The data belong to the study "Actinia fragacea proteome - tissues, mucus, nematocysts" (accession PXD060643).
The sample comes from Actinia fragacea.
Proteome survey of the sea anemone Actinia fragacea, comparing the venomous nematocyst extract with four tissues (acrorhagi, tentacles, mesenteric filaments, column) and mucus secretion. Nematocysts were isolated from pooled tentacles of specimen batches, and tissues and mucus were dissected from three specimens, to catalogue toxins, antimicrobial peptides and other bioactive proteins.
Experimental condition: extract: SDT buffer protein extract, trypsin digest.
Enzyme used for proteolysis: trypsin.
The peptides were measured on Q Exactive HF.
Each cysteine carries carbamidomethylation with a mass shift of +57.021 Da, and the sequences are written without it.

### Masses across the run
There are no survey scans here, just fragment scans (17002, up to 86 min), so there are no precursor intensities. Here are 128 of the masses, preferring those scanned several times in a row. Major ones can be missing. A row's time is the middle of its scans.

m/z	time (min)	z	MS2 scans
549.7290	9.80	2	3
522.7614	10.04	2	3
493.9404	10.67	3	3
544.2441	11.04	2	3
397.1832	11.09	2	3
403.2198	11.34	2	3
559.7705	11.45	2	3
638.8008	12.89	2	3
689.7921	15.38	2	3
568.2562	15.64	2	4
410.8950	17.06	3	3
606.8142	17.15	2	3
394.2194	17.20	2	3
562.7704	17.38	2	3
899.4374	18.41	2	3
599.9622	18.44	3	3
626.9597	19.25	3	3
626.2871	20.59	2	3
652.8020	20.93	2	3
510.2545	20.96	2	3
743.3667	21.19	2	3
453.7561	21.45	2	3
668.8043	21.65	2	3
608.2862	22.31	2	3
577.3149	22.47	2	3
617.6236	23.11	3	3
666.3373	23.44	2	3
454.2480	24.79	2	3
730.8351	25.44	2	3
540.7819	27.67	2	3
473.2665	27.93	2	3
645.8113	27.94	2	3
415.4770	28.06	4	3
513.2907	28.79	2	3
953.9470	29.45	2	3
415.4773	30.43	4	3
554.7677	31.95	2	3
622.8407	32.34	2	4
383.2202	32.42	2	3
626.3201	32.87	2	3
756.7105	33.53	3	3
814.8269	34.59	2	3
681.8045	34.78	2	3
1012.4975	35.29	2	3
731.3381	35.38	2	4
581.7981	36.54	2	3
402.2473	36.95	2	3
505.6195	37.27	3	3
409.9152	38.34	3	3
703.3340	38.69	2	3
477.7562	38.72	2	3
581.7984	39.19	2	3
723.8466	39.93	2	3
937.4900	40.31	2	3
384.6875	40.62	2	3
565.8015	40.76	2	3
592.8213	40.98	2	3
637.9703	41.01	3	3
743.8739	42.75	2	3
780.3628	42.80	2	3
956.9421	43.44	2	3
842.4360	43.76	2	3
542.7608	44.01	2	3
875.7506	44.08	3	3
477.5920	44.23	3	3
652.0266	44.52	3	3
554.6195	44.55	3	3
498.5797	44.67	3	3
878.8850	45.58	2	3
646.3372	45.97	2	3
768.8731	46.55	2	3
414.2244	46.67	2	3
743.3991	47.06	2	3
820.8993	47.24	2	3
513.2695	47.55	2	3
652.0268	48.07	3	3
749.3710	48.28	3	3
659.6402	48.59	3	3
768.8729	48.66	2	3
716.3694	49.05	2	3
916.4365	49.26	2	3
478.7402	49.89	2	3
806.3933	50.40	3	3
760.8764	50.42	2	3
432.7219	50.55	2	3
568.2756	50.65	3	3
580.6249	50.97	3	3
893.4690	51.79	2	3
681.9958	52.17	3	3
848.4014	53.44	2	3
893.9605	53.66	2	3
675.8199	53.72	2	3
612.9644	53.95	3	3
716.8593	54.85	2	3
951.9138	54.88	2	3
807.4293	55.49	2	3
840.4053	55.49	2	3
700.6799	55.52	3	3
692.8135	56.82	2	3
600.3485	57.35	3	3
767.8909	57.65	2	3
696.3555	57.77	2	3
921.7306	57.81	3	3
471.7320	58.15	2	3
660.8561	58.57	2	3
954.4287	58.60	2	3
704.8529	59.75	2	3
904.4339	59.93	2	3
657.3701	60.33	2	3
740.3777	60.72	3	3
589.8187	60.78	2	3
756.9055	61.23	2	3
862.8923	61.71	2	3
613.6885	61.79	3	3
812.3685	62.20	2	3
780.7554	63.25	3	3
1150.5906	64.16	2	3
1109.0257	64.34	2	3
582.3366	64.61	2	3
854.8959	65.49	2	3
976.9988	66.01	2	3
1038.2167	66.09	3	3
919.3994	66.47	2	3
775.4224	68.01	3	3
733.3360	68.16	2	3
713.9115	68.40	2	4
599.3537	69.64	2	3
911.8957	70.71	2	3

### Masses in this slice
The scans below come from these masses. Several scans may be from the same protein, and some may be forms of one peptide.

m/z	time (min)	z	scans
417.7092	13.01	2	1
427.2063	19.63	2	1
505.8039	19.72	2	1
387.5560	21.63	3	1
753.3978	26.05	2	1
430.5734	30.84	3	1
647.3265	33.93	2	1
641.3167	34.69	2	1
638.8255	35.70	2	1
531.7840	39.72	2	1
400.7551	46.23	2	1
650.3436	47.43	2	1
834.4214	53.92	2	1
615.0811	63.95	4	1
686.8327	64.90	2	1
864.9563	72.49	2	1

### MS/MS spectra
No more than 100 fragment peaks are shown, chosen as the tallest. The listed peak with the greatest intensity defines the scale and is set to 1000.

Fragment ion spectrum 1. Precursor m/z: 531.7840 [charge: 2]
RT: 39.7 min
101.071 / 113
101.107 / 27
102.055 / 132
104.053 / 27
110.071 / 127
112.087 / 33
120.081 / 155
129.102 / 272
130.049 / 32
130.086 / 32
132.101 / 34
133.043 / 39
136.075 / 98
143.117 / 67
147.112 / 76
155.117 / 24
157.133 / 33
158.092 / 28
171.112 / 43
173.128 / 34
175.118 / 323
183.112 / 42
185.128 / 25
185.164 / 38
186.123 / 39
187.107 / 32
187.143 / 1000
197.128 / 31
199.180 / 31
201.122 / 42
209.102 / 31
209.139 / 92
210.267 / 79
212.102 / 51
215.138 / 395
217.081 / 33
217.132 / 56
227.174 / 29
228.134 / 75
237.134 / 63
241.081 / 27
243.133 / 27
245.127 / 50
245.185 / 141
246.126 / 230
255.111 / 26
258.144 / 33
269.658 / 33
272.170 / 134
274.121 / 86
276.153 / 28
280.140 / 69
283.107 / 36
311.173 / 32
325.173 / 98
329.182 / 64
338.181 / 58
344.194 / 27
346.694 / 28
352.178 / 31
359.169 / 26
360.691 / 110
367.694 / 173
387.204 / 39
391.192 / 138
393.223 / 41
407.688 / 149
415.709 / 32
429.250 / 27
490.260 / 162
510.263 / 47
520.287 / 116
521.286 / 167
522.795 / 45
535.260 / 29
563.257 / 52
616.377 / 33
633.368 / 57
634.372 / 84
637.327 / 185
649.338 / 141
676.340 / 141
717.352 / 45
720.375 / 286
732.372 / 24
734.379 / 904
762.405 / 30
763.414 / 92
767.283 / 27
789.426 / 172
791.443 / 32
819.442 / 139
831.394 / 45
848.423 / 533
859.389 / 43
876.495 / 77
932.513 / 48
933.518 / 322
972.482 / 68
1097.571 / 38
Rank 1: TLNPFVTDR (secure)
From: Myb-like protein X (LOC116293919, A0A6P8HNM3, Actinia tenebrosa)
Peaks accounted for: 112.087 is imm R-NH3; 120.081 is imm F; 158.092 is y1-NH3; 173.128 is internal VT-CO; 175.118 is y1; 183.112 is internal VT-H2O; 187.143 is a2; 197.128 is b2-H2O; 201.122 is internal VT; 212.102 is internal NP; 215.138 is b2; 217.081 is internal TD; 217.132 is internal PF-CO; 228.134 is internal LN; 245.127 is internal PF; 311.173 is b3-H2O; 329.182 is b3; 344.194 is internal PFV; 359.169 is internal NPF; 367.694 is y6^2+; 391.192 is y3; 415.709 is y7-H2O^2+; 490.260 is y4; 637.327 is y5; 717.352 is y6-NH3; 734.379 is y6; 831.394 is y7-NH3; 848.423 is y7

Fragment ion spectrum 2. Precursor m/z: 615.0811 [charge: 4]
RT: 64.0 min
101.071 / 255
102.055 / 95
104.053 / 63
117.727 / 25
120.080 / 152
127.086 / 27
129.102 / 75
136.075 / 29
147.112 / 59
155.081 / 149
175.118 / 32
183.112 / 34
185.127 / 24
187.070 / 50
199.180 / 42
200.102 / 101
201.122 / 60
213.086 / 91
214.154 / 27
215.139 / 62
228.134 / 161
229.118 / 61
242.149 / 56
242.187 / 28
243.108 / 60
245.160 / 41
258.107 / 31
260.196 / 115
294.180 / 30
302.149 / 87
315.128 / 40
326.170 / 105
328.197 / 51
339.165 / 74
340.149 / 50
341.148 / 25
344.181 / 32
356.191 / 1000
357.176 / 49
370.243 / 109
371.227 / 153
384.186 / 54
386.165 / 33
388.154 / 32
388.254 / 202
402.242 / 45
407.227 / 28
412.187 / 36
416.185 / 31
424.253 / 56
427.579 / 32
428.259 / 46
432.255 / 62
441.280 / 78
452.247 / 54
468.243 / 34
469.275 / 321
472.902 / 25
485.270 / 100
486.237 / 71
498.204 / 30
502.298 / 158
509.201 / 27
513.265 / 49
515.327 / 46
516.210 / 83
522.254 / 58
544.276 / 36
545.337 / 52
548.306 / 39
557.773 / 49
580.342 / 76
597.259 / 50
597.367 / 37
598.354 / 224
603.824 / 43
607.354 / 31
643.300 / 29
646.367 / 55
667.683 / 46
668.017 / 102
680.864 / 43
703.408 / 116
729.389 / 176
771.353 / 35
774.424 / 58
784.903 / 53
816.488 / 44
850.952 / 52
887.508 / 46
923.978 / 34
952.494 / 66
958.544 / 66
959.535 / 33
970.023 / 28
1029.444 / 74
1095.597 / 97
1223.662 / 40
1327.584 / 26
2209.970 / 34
Rank 1: ETLLPGFIEPHQHAIQMILNR (secure)
From: Protein LONG AFTER FAR-RED 3-like (LOC116297301, A0A6P8I8H4, Actinia tenebrosa) (or a close relative)
Peaks accounted for: 101.071 is imm Q; 102.055 is a1; 104.053 is imm M; 120.080 is imm F; 175.118 is y1; 213.086 is b2-H2O; 302.149 is internal PGF; 326.170 is b3-H2O; 344.181 is b3; 402.242 is y3; 515.327 is y4; 544.276 is internal PGFIE; 548.306 is y9^2+; 603.824 is y10-NH3^2+; 646.367 is y5; 667.683 is y17^3+; 668.017 is y17^3+ M+1; 680.864 is y11^2+; 729.389 is y12^2+; 774.424 is y6; 784.903 is y13-H2O^2+; 887.508 is y7; 923.978 is y15^2+; 952.494 is y16^2+; 958.544 is y8; 1095.597 is y9; 1223.662 is y10
Probably co-isolated: ERDELQEELSAISGLR, 3+, precursor 615.65. Ions: 432.255 is y4; 545.337 is y5; 643.300 is b5; 703.408 is y7; 816.488 is y8; 1029.444 is b8

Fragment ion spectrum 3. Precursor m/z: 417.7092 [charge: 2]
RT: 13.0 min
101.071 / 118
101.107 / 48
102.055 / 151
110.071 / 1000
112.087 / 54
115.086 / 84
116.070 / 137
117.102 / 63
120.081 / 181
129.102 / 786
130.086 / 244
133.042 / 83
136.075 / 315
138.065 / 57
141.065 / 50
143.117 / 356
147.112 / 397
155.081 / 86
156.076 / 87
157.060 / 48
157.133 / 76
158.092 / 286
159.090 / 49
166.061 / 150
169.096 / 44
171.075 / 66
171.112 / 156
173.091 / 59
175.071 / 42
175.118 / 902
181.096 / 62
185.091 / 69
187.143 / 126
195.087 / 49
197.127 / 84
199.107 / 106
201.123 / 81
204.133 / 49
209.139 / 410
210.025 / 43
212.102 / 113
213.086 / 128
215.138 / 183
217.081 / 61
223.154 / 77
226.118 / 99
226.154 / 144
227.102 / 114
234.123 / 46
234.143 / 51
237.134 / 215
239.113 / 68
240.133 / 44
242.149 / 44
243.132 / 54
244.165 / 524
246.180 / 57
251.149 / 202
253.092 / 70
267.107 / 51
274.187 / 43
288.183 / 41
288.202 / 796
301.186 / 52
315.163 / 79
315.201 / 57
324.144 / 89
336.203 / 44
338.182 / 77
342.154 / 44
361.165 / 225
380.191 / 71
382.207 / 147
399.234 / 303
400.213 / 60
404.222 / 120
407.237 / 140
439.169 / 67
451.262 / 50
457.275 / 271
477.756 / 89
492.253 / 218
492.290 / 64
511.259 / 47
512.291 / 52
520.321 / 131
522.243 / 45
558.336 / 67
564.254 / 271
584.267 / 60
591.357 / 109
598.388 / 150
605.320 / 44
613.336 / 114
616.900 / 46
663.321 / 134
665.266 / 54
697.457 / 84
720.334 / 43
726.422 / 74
Rank 1: none found

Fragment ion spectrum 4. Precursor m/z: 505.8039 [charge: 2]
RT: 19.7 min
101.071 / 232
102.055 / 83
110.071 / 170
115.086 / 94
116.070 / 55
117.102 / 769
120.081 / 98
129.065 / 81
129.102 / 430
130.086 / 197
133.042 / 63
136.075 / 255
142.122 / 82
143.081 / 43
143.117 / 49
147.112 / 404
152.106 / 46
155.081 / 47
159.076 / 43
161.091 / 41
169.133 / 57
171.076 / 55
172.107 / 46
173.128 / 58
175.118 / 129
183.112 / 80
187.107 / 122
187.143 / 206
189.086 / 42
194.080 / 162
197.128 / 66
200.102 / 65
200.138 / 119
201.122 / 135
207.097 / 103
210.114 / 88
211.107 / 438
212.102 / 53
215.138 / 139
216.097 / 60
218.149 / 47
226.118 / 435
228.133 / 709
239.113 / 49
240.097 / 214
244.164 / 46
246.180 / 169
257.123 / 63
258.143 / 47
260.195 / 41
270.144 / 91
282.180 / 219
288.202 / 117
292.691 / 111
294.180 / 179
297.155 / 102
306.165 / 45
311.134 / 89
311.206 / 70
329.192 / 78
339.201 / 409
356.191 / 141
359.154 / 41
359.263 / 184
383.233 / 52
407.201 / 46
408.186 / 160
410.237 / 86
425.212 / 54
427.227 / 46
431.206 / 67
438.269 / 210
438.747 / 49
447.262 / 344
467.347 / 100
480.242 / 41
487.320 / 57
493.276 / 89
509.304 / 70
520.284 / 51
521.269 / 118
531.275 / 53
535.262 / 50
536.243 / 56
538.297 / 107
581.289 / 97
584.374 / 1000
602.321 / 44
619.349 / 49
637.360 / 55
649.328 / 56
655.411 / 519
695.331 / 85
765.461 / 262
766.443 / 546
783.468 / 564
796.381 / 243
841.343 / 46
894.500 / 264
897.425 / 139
Rank 1: VQQAPQIVK (secure)
From: Myb-like protein X (LOC116293919, A0A6P8HNM3, Actinia tenebrosa)
Peaks accounted for: 101.071 is imm Q; 129.102 is y1-H2O; 130.086 is y1-NH3; 147.112 is y1; 200.138 is a2; 211.107 is b2-NH3; 228.133 is b2; 244.164 is y4^2+; 246.180 is y2; 292.691 is y5^2+; 297.155 is internal QAP; 339.201 is internal PQI; 356.191 is b3; 359.263 is y3; 410.237 is internal APQI; 425.212 is internal QQAP; 427.227 is b4; 438.269 is internal PQIV; 487.320 is y4; 584.374 is y5; 655.411 is y6; 766.443 is y7-NH3; 783.468 is y7; 894.500 is y8-NH3

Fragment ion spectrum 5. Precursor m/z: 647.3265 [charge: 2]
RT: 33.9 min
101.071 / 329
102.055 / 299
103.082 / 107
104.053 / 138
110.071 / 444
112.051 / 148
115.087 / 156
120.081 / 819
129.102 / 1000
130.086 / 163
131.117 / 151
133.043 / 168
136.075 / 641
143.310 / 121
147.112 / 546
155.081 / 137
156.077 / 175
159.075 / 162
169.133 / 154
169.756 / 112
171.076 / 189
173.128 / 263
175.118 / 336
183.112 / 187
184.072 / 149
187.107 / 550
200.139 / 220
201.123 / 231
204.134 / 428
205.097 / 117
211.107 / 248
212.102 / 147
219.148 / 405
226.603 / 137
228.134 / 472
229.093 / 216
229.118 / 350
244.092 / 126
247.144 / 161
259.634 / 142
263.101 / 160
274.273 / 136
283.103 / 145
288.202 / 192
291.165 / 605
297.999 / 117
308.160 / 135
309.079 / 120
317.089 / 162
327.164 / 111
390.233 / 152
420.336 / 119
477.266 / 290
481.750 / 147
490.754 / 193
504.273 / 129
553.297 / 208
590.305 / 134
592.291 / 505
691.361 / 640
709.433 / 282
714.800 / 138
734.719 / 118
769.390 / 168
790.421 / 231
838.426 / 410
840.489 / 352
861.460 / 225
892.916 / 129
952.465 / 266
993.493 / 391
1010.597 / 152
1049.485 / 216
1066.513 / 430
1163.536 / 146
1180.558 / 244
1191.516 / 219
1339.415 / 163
Rank 1: INNNFVDSVSGK (secure)
From: Aldehyde dehydrogenase, mitochondrial-like (LOC116289167, A0A6P8H691, Actinia tenebrosa)
Peaks accounted for: 120.081 is imm F; 129.102 is y1-H2O; 130.086 is y1-NH3; 147.112 is y1; 187.107 is y2-NH3; 200.139 is a2; 204.134 is y2; 211.107 is b2-NH3; 228.134 is b2; 291.165 is y3; 390.233 is y4; 477.266 is y5; 592.291 is y6; 691.361 is y7; 838.426 is y8; 952.465 is y9; 1049.485 is y10-NH3; 1066.513 is y10; 1163.536 is y11-NH3; 1180.558 is y11

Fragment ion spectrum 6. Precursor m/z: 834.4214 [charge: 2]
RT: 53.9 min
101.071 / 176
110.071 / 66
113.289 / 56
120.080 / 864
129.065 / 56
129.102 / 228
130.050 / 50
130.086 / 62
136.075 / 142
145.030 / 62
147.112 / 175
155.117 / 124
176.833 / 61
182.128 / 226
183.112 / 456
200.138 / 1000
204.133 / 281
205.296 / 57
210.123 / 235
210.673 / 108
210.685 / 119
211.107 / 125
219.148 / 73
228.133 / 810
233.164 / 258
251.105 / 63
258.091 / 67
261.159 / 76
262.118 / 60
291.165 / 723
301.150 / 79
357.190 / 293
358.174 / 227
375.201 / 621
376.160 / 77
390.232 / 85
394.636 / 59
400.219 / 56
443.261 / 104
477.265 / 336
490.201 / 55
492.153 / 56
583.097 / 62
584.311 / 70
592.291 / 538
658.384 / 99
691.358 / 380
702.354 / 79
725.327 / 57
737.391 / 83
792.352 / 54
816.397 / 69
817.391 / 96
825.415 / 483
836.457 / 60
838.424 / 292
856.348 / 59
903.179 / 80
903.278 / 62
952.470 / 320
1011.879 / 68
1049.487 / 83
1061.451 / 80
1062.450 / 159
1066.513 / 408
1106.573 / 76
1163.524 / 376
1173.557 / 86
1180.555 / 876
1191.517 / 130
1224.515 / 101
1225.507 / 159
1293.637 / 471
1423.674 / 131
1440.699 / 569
Against scan 5, this peptide measures about 374.19 Da heavier. Shared peaks include that scan's y4, y5, y6, y7, y8, y9, y10 and y11.
Rank 1: QVFINNNFVDSVSGK (secure)
From: Aldehyde dehydrogenase, mitochondrial-like (LOC116289167, A0A6P8H691, Actinia tenebrosa)
Peaks accounted for: 101.071 is a1; 120.080 is imm F; 129.102 is y1-H2O; 130.086 is y1-NH3; 147.112 is y1; 200.138 is a2; 204.133 is y2; 210.123 is b2-H2O; 211.107 is b2-NH3; 228.133 is b2; 233.164 is internal FI-CO; 261.159 is internal FI; 262.118 is internal NF; 291.165 is y3; 357.190 is b3-H2O; 358.174 is b3-NH3; 375.201 is b3; 376.160 is internal NNF; 390.232 is y4; 477.265 is y5; 490.201 is internal NNNF; 584.311 is b5-H2O; 592.291 is y6; 691.358 is y7; 825.415 is precursor-H2O^2+; 838.424 is y8; 952.470 is y9; 1049.487 is y10-NH3; 1066.513 is y10; 1163.524 is y11-NH3; 1173.557 is b10-H2O; 1180.555 is y11; 1293.637 is y12; 1423.674 is y13-NH3; 1440.699 is y13

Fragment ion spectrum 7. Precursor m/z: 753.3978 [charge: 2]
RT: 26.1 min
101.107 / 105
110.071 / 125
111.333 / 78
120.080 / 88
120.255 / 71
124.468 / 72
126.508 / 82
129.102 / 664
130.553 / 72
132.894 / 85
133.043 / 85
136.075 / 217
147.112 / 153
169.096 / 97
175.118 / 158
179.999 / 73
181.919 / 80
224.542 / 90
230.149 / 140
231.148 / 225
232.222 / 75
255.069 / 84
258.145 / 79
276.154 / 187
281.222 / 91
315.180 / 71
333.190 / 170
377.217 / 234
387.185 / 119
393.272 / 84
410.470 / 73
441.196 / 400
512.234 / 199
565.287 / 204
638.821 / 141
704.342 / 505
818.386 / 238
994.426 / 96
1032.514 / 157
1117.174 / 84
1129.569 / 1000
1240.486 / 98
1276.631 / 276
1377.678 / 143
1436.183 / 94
Rank 1: KTFPTINPTTEEK (secure)
From: Retinal dehydrogenase 1-like (LOC116289168, A0A6P8HH62, Actinia tenebrosa)
Peaks accounted for: 101.107 is a1; 120.080 is imm F; 129.102 is y1-H2O; 147.112 is y1; 230.149 is b2; 258.145 is y2-H2O; 276.154 is y2; 377.217 is b3; 387.185 is y3-H2O; 565.287 is y10^2+; 638.821 is y11^2+; 704.342 is y6; 818.386 is y7; 1032.514 is y9; 1129.569 is y10; 1276.631 is y11; 1377.678 is y12

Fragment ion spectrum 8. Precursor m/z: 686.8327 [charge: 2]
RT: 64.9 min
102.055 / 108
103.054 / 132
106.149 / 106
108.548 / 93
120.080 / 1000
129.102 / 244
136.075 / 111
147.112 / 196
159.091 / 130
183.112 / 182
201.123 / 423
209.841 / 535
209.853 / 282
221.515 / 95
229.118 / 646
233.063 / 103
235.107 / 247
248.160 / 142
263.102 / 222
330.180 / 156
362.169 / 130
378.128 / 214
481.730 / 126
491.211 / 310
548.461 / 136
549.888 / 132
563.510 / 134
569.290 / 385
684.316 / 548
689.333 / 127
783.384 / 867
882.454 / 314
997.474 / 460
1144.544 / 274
Rank 1: LDFDVVDSFSTK (secure)
From: Protein LONG AFTER FAR-RED 3-like (LOC116297301, A0A6P8I8H4, Actinia tenebrosa)
Peaks accounted for: 120.080 is imm F; 129.102 is y1-H2O; 147.112 is y1; 201.123 is a2; 229.118 is b2; 235.107 is internal SF; 248.160 is y2; 263.102 is internal DF; 362.169 is internal FDV; 378.128 is internal DFD; 491.211 is b4; 569.290 is y5; 684.316 is y6; 783.384 is y7; 882.454 is y8; 997.474 is y9; 1144.544 is y10

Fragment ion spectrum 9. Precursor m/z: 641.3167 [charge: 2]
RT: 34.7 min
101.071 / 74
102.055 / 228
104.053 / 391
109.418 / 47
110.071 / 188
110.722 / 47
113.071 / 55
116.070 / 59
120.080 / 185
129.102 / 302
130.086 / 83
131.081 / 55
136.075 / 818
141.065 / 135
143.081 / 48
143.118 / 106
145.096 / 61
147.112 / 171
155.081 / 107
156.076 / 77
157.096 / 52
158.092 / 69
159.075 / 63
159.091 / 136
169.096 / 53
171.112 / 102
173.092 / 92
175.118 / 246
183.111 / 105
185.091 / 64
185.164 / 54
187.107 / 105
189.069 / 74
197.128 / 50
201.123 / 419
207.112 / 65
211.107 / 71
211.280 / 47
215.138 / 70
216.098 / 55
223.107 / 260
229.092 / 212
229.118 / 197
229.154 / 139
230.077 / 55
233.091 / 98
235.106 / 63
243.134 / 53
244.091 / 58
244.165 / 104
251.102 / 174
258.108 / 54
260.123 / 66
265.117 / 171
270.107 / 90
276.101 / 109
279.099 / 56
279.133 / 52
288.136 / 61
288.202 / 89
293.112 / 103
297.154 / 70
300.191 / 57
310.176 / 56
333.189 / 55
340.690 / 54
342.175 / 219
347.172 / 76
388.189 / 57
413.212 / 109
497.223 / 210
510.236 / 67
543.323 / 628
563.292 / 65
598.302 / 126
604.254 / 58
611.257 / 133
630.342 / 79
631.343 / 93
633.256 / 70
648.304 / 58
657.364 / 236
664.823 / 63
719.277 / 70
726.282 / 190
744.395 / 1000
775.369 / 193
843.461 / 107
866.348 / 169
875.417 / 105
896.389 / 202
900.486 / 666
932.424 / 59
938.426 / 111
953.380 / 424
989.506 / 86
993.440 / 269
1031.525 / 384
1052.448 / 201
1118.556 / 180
Rank 1: YSMGVSNPSALR (secure)
From: vesicle-fusing ATPase (LOC116302752, A0A6P8IMB3, Actinia tenebrosa)
Peaks accounted for: 104.053 is imm M; 136.075 is imm Y; 158.092 is y1-NH3; 175.118 is y1; 223.107 is a2; 233.091 is b2-H2O; 251.102 is b2; 276.101 is internal SMG; 288.136 is internal MGV; 288.202 is y2; 543.323 is y5; 657.364 is y6; 744.395 is y7; 843.461 is y8; 900.486 is y9; 1031.525 is y10; 1118.556 is y11

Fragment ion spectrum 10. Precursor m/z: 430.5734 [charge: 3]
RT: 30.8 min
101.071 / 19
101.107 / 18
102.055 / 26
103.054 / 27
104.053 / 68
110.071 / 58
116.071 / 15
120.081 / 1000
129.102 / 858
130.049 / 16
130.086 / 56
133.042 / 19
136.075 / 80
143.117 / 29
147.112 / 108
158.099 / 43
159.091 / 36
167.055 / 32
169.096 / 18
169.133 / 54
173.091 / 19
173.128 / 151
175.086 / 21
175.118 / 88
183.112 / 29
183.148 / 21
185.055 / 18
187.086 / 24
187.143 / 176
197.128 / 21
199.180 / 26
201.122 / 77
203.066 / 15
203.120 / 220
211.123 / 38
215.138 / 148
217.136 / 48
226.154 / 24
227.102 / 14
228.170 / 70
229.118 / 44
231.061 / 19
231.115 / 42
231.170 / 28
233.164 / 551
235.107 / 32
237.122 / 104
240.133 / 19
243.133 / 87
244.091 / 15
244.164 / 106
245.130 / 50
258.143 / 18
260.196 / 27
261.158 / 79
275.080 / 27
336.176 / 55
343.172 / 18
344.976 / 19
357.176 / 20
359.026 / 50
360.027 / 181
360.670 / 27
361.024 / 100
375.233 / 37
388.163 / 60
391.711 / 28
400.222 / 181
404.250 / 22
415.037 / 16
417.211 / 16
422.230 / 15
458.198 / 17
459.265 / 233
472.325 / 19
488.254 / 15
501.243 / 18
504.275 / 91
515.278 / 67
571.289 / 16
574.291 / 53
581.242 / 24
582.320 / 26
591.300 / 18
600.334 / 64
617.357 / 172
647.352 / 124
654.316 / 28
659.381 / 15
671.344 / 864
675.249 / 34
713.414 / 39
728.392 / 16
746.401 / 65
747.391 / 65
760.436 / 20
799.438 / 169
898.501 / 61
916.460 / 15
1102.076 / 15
Rank 1: FIMVKPDGVQR (secure)
From: Nucleoside diphosphate kinase (LOC116297553, A0A6P8IAB7, Actinia tenebrosa)
Peaks accounted for: 101.071 is imm Q; 101.107 is imm K; 104.053 is imm M; 120.081 is imm F; 175.118 is y1; 203.120 is internal MV-CO; 217.136 is internal IM-CO; 226.154 is internal KP; 228.170 is internal VK; 231.115 is internal MV; 233.164 is a2; 245.130 is internal IM; 261.158 is b2; 336.176 is y6^2+; 391.711 is y7-NH3^2+; 400.222 is y7^2+; 459.265 is y4; 515.278 is y9^2+; 574.291 is y5; 654.316 is y6-NH3; 671.344 is y6; 799.438 is y7; 898.501 is y8

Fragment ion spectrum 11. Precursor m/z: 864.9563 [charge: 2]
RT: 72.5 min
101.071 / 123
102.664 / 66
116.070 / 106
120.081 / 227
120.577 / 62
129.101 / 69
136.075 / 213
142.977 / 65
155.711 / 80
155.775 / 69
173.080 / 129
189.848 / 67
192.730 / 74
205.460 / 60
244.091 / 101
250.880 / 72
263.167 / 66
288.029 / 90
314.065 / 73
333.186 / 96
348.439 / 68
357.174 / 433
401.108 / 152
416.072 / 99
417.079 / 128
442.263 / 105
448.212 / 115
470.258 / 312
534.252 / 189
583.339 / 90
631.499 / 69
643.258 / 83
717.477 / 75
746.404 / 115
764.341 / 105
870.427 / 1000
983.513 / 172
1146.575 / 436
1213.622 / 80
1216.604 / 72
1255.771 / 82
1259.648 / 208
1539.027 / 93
Rank 1: LDQLIYIPLPDDASR (probable)
From: vesicle-fusing ATPase (LOC116302752, A0A6P8IMB3, Actinia tenebrosa)
Peaks accounted for: 101.071 is imm Q; 136.075 is imm Y; 244.091 is internal DQ; 333.186 is y3; 357.174 is b3; 442.263 is a4; 448.212 is y4; 470.258 is b4; 583.339 is b5; 643.258 is y6-NH3; 746.404 is b6; 870.427 is y8; 983.513 is y9; 1146.575 is y10; 1259.648 is y11

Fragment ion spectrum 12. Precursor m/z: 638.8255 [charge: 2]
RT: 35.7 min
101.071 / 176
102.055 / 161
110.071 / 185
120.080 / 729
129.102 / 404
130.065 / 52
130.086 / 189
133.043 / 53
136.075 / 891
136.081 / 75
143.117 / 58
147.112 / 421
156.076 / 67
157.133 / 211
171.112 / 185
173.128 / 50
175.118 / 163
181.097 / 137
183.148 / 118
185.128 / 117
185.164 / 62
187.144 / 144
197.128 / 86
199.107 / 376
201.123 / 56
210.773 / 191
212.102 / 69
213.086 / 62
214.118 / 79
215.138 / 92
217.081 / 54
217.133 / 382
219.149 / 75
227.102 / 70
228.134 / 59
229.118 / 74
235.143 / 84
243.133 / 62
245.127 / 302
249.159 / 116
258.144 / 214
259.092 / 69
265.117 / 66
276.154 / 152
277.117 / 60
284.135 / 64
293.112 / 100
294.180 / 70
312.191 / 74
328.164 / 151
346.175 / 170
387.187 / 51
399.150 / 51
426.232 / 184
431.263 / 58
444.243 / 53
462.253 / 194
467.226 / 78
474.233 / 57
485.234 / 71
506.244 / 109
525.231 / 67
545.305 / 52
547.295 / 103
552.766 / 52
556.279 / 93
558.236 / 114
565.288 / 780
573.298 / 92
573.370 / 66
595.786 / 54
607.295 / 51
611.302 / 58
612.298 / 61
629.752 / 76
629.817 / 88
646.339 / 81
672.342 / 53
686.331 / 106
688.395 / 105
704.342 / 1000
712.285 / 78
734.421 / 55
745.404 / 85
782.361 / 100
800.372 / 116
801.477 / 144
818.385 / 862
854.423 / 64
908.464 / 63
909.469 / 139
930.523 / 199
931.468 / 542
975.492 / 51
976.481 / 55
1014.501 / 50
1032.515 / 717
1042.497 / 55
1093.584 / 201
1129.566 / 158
Against scan 7, this peptide measures about 229.14 Da lighter. Recurring here: scan 7's y1, y2, y6, y7, y9, y10 and y10^2+.
Rank 1: FPTINPTTEEK (secure)
From: Retinal dehydrogenase 1-like (LOC116289168, A0A6P8HH62, Actinia tenebrosa)
Peaks accounted for: 102.055 is imm E; 120.080 is imm F; 129.102 is y1-H2O; 130.086 is y1-NH3; 147.112 is y1; 171.112 is internal PT-CO; 181.097 is internal PT-H2O; 187.144 is internal TI-CO; 197.128 is internal TI-H2O; 199.107 is internal PT; 212.102 is internal NP; 215.138 is internal TI; 217.133 is a2; 228.134 is internal IN; 245.127 is b2; 258.144 is y2-H2O; 259.092 is internal EE; 276.154 is y2; 294.180 is internal PTI-H2O; 312.191 is internal PTI; 328.164 is b3-H2O; 346.175 is b3; 387.187 is y3-H2O; 426.232 is internal PTIN; 506.244 is y4; 545.305 is a5; 556.279 is b5-NH3; 558.236 is internal PTTEE; 565.288 is y10^2+; 573.298 is b5; 607.295 is y5; 629.817 is precursor-H2O^2+; 686.331 is y6-H2O; 704.342 is y6; 800.372 is y7-H2O; 818.385 is y7; 931.468 is y8; 1014.501 is y9-H2O; 1032.515 is y9; 1129.566 is y10

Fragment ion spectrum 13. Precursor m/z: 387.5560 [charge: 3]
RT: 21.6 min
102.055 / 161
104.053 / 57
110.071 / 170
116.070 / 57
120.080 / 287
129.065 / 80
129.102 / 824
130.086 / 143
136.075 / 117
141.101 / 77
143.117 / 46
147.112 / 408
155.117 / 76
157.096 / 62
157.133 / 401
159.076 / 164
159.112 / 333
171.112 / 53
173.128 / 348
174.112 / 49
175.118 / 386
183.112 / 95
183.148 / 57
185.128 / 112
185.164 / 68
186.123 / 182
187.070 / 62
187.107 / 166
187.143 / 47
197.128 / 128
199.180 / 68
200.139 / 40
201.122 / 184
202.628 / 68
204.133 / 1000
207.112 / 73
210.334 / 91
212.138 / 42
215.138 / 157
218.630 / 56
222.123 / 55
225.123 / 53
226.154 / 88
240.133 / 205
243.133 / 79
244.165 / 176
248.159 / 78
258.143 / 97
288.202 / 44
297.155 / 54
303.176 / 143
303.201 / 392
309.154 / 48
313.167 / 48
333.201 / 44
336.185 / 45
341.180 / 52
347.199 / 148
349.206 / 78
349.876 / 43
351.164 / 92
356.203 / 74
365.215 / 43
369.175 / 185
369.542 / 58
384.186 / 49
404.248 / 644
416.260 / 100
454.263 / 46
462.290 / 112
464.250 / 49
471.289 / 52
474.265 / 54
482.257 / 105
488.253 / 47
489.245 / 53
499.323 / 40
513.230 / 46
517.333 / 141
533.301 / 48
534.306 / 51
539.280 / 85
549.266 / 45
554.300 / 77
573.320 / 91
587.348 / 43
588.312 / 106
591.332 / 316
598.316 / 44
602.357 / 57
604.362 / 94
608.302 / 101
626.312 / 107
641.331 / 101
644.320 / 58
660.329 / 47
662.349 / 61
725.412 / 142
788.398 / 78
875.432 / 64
Rank 1: EKELGSLTVGK (secure)
From: Protein LONG AFTER FAR-RED 3-like (LOC116297301, A0A6P8I8H4, Actinia tenebrosa)
Peaks accounted for: 102.055 is a1; 129.102 is y1-H2O; 130.086 is y1-NH3; 147.112 is y1; 186.123 is y2-H2O; 187.107 is y2-NH3; 202.628 is y4^2+; 204.133 is y2; 240.133 is b2-H2O; 258.143 is b2; 303.201 is y3; 369.175 is b3-H2O; 404.248 is y4; 482.257 is b4-H2O; 499.323 is y5-H2O; 517.333 is y5; 539.280 is b5-H2O; 604.362 is y6; 626.312 is b6-H2O; 644.320 is b6

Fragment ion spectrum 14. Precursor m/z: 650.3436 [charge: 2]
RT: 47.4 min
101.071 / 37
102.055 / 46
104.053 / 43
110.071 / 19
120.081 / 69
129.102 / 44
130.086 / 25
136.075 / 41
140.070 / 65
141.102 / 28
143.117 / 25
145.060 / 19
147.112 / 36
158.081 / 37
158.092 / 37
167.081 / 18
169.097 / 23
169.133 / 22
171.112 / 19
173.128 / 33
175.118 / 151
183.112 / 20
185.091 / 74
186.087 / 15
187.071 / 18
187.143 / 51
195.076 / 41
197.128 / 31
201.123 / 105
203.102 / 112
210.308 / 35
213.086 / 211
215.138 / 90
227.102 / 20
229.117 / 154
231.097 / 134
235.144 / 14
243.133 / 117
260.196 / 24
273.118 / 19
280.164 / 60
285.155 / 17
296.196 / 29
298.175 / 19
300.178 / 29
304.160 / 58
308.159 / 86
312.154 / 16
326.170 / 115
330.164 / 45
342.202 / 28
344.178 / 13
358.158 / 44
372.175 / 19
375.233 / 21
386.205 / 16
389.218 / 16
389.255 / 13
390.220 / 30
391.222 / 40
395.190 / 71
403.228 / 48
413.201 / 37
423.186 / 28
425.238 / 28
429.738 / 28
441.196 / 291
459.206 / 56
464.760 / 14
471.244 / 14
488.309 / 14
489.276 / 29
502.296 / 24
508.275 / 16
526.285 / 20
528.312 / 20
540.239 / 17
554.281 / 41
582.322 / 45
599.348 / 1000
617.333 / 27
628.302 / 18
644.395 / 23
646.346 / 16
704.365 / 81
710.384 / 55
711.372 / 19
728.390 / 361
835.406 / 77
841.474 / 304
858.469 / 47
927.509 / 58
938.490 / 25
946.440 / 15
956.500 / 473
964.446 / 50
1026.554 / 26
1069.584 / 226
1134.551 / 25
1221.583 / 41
Rank 1: ETLDLEPVVER (secure)
From: Myb-like protein X (LOC116293919, A0A6P8HNM3, Actinia tenebrosa)
Peaks accounted for: 102.055 is a1; 158.092 is y1-NH3; 169.133 is internal PV-CO; 175.118 is y1; 187.143 is internal TL-CO; 197.128 is internal PV; 201.123 is internal LD-CO; 203.102 is a2; 213.086 is b2-H2O; 215.138 is internal TL; 227.102 is internal EP; 229.117 is internal LD; 231.097 is b2; 243.133 is internal LE; 296.196 is internal PVV; 300.178 is y5^2+; 304.160 is y2; 312.154 is internal TLD-H2O; 326.170 is b3-H2O; 330.164 is internal TLD; 342.202 is internal LDL; 344.178 is b3; 358.158 is internal DLE; 386.205 is y3-NH3; 403.228 is y3; 425.238 is internal EPVV; 441.196 is b4-H2O; 459.206 is b4; 471.244 is internal LDLE; 502.296 is y4; 526.285 is y9-H2O^2+; 554.281 is b5-H2O; 582.322 is y5-NH3; 599.348 is y5; 710.384 is y6-H2O; 728.390 is y6; 841.474 is y7; 938.490 is y8-H2O; 956.500 is y8; 1069.584 is y9
Probably co-isolated: ASNAGGVAVSGLEMSQNSLR, 3+, precursor 649.99. Ions: 273.118 is b3; 375.233 is y3; 489.276 is y4; 617.333 is y5; 628.302 is b8; 704.365 is y6; 835.406 is y7; 964.446 is y8; 1134.551 is y10; 1221.583 is y11

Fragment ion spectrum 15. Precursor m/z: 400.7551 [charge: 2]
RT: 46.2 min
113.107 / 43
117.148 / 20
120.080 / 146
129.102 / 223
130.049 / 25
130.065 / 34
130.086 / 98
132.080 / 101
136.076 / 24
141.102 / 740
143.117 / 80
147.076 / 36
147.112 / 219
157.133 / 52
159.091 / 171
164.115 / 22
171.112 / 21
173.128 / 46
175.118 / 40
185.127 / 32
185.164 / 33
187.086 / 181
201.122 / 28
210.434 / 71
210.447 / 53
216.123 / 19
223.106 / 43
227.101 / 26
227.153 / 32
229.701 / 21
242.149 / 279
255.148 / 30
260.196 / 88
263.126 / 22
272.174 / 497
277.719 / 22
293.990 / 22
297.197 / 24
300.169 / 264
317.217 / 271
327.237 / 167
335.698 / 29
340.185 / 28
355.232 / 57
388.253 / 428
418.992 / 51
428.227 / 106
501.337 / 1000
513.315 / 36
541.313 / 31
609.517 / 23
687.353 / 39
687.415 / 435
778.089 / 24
Rank 1: LWIAGIK (probable)
From: Protein LONG AFTER FAR-RED 3-like (LOC116297301, A0A6P8I8H4, Actinia tenebrosa)
Peaks accounted for: 129.102 is y1-H2O; 130.086 is y1-NH3; 143.117 is internal GI-CO; 147.112 is y1; 157.133 is internal IA-CO; 159.091 is imm W; 171.112 is internal GI; 185.127 is internal IA; 242.149 is internal IAG; 260.196 is y2; 272.174 is a2; 300.169 is b2; 317.217 is y3; 335.698 is y6-NH3^2+; 355.232 is internal IAGI; 388.253 is y4; 428.227 is internal WIAG; 501.337 is y5; 513.315 is a5; 541.313 is b5; 687.415 is y6

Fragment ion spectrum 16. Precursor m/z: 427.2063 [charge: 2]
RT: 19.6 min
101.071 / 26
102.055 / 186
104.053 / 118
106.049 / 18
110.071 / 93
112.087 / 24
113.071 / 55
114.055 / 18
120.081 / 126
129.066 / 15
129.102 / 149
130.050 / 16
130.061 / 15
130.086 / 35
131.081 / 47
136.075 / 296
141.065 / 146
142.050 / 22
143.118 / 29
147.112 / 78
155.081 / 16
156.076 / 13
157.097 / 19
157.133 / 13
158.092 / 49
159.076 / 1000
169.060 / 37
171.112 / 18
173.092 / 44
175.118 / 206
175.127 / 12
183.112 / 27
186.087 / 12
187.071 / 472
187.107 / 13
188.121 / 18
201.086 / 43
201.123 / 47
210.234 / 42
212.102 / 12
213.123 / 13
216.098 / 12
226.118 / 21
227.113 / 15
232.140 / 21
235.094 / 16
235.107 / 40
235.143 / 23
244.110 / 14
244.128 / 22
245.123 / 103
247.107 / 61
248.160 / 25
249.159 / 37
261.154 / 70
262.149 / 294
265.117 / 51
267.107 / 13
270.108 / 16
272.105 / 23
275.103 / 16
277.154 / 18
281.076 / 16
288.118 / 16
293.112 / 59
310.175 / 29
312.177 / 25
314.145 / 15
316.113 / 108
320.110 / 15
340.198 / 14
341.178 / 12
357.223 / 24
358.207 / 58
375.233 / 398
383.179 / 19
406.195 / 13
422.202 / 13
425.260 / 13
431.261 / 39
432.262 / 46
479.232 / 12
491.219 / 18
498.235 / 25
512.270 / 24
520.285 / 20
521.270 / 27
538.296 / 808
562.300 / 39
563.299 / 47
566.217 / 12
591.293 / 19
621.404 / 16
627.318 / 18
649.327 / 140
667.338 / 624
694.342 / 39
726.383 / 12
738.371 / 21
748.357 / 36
Rank 1: DAEYLSR (secure)
From: Retinal dehydrogenase 1-like (LOC116289168, A0A6P8HH62, Actinia tenebrosa)
Peaks accounted for: 102.055 is imm E; 112.087 is imm R-NH3; 136.075 is imm Y; 158.092 is y1-NH3; 159.076 is a2; 169.060 is b2-H2O; 173.092 is internal AE-CO; 175.118 is y1; 183.112 is internal LS-H2O; 187.071 is b2; 201.086 is internal AE; 201.123 is internal LS; 245.123 is y2-NH3; 249.159 is internal YL-CO; 262.149 is y2; 265.117 is internal EY-CO; 275.103 is internal EY-H2O; 277.154 is internal YL; 288.118 is a3; 293.112 is internal EY; 316.113 is b3; 357.223 is y3-H2O; 358.207 is y3-NH3; 375.233 is y3; 406.195 is internal EYL; 520.285 is y4-H2O; 521.270 is y4-NH3; 538.296 is y4; 649.327 is y5-H2O; 667.338 is y5; 738.371 is y6

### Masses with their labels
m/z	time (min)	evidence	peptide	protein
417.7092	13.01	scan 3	not assigned	-
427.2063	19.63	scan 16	DAEYLSR	Retinal dehydrogenase 1-like (A0A6P8HH62)
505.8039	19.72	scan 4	VQQAPQIVK	Myb-like protein X (A0A6P8HNM3)
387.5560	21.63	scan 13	EKELGSLTVGK	Protein LONG AFTER FAR-RED 3-like (A0A6P8I8H4)
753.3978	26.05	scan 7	KTFPTINPTTEEK	Retinal dehydrogenase 1-like (A0A6P8HH62)
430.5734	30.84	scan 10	FIMVKPDGVQR	Nucleoside diphosphate kinase (A0A6P8IAB7)
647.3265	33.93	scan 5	INNNFVDSVSGK	Aldehyde dehydrogenase, mitochondrial-like (A0A6P8H691)
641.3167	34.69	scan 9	YSMGVSNPSALR	vesicle-fusing ATPase (A0A6P8IMB3)
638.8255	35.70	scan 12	FPTINPTTEEK	Retinal dehydrogenase 1-like (A0A6P8HH62)
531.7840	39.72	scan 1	TLNPFVTDR	Myb-like protein X (A0A6P8HNM3)
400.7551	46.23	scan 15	LWIAGIK	Protein LONG AFTER FAR-RED 3-like (A0A6P8I8H4)
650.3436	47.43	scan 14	ETLDLEPVVER	Myb-like protein X (A0A6P8HNM3)
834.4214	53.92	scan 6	QVFINNNFVDSVSGK	Aldehyde dehydrogenase, mitochondrial-like (A0A6P8H691)
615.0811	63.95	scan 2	ETLLPGFIEPHQHAIQMILNR	Protein LONG AFTER FAR-RED 3-like (A0A6P8I8H4) (or a close relative)
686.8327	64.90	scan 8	LDFDVVDSFSTK	Protein LONG AFTER FAR-RED 3-like (A0A6P8I8H4)
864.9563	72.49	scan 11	LDQLIYIPLPDDASR	vesicle-fusing ATPase (A0A6P8IMB3)

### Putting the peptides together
- Scans 1, 4 and 14: 3 peptides of Myb-like protein X (LOC116293919, A0A6P8HNM3, Actinia tenebrosa). These scans cover residues 63-71, 434-444 and 489-497 of its 577 residues.
- Scans 2, 8, 13 and 15: 4 peptides of Protein LONG AFTER FAR-RED 3-like (LOC116297301, A0A6P8I8H4, Actinia tenebrosa). These scans cover residues 92-112, 164-175, 333-339 and 553-563 of its 601 residues. 1 of the peptides could also come from a close relative.
- Scans 5 and 6: 2 peptides of Aldehyde dehydrogenase, mitochondrial-like (LOC116289167, A0A6P8H691, Actinia tenebrosa). These scans cover residues 45-59 of its 524 residues.
- Scans 7, 12 and 16: 3 peptides of Retinal dehydrogenase 1-like (LOC116289168, A0A6P8HH62, Actinia tenebrosa). These scans cover residues 24-36 and 87-93 of its 488 residues.
- Scans 9 and 11: 2 peptides of vesicle-fusing ATPase (LOC116302752, A0A6P8IMB3, Actinia tenebrosa). These scans cover residues 449-460 and 634-648 of its 806 residues.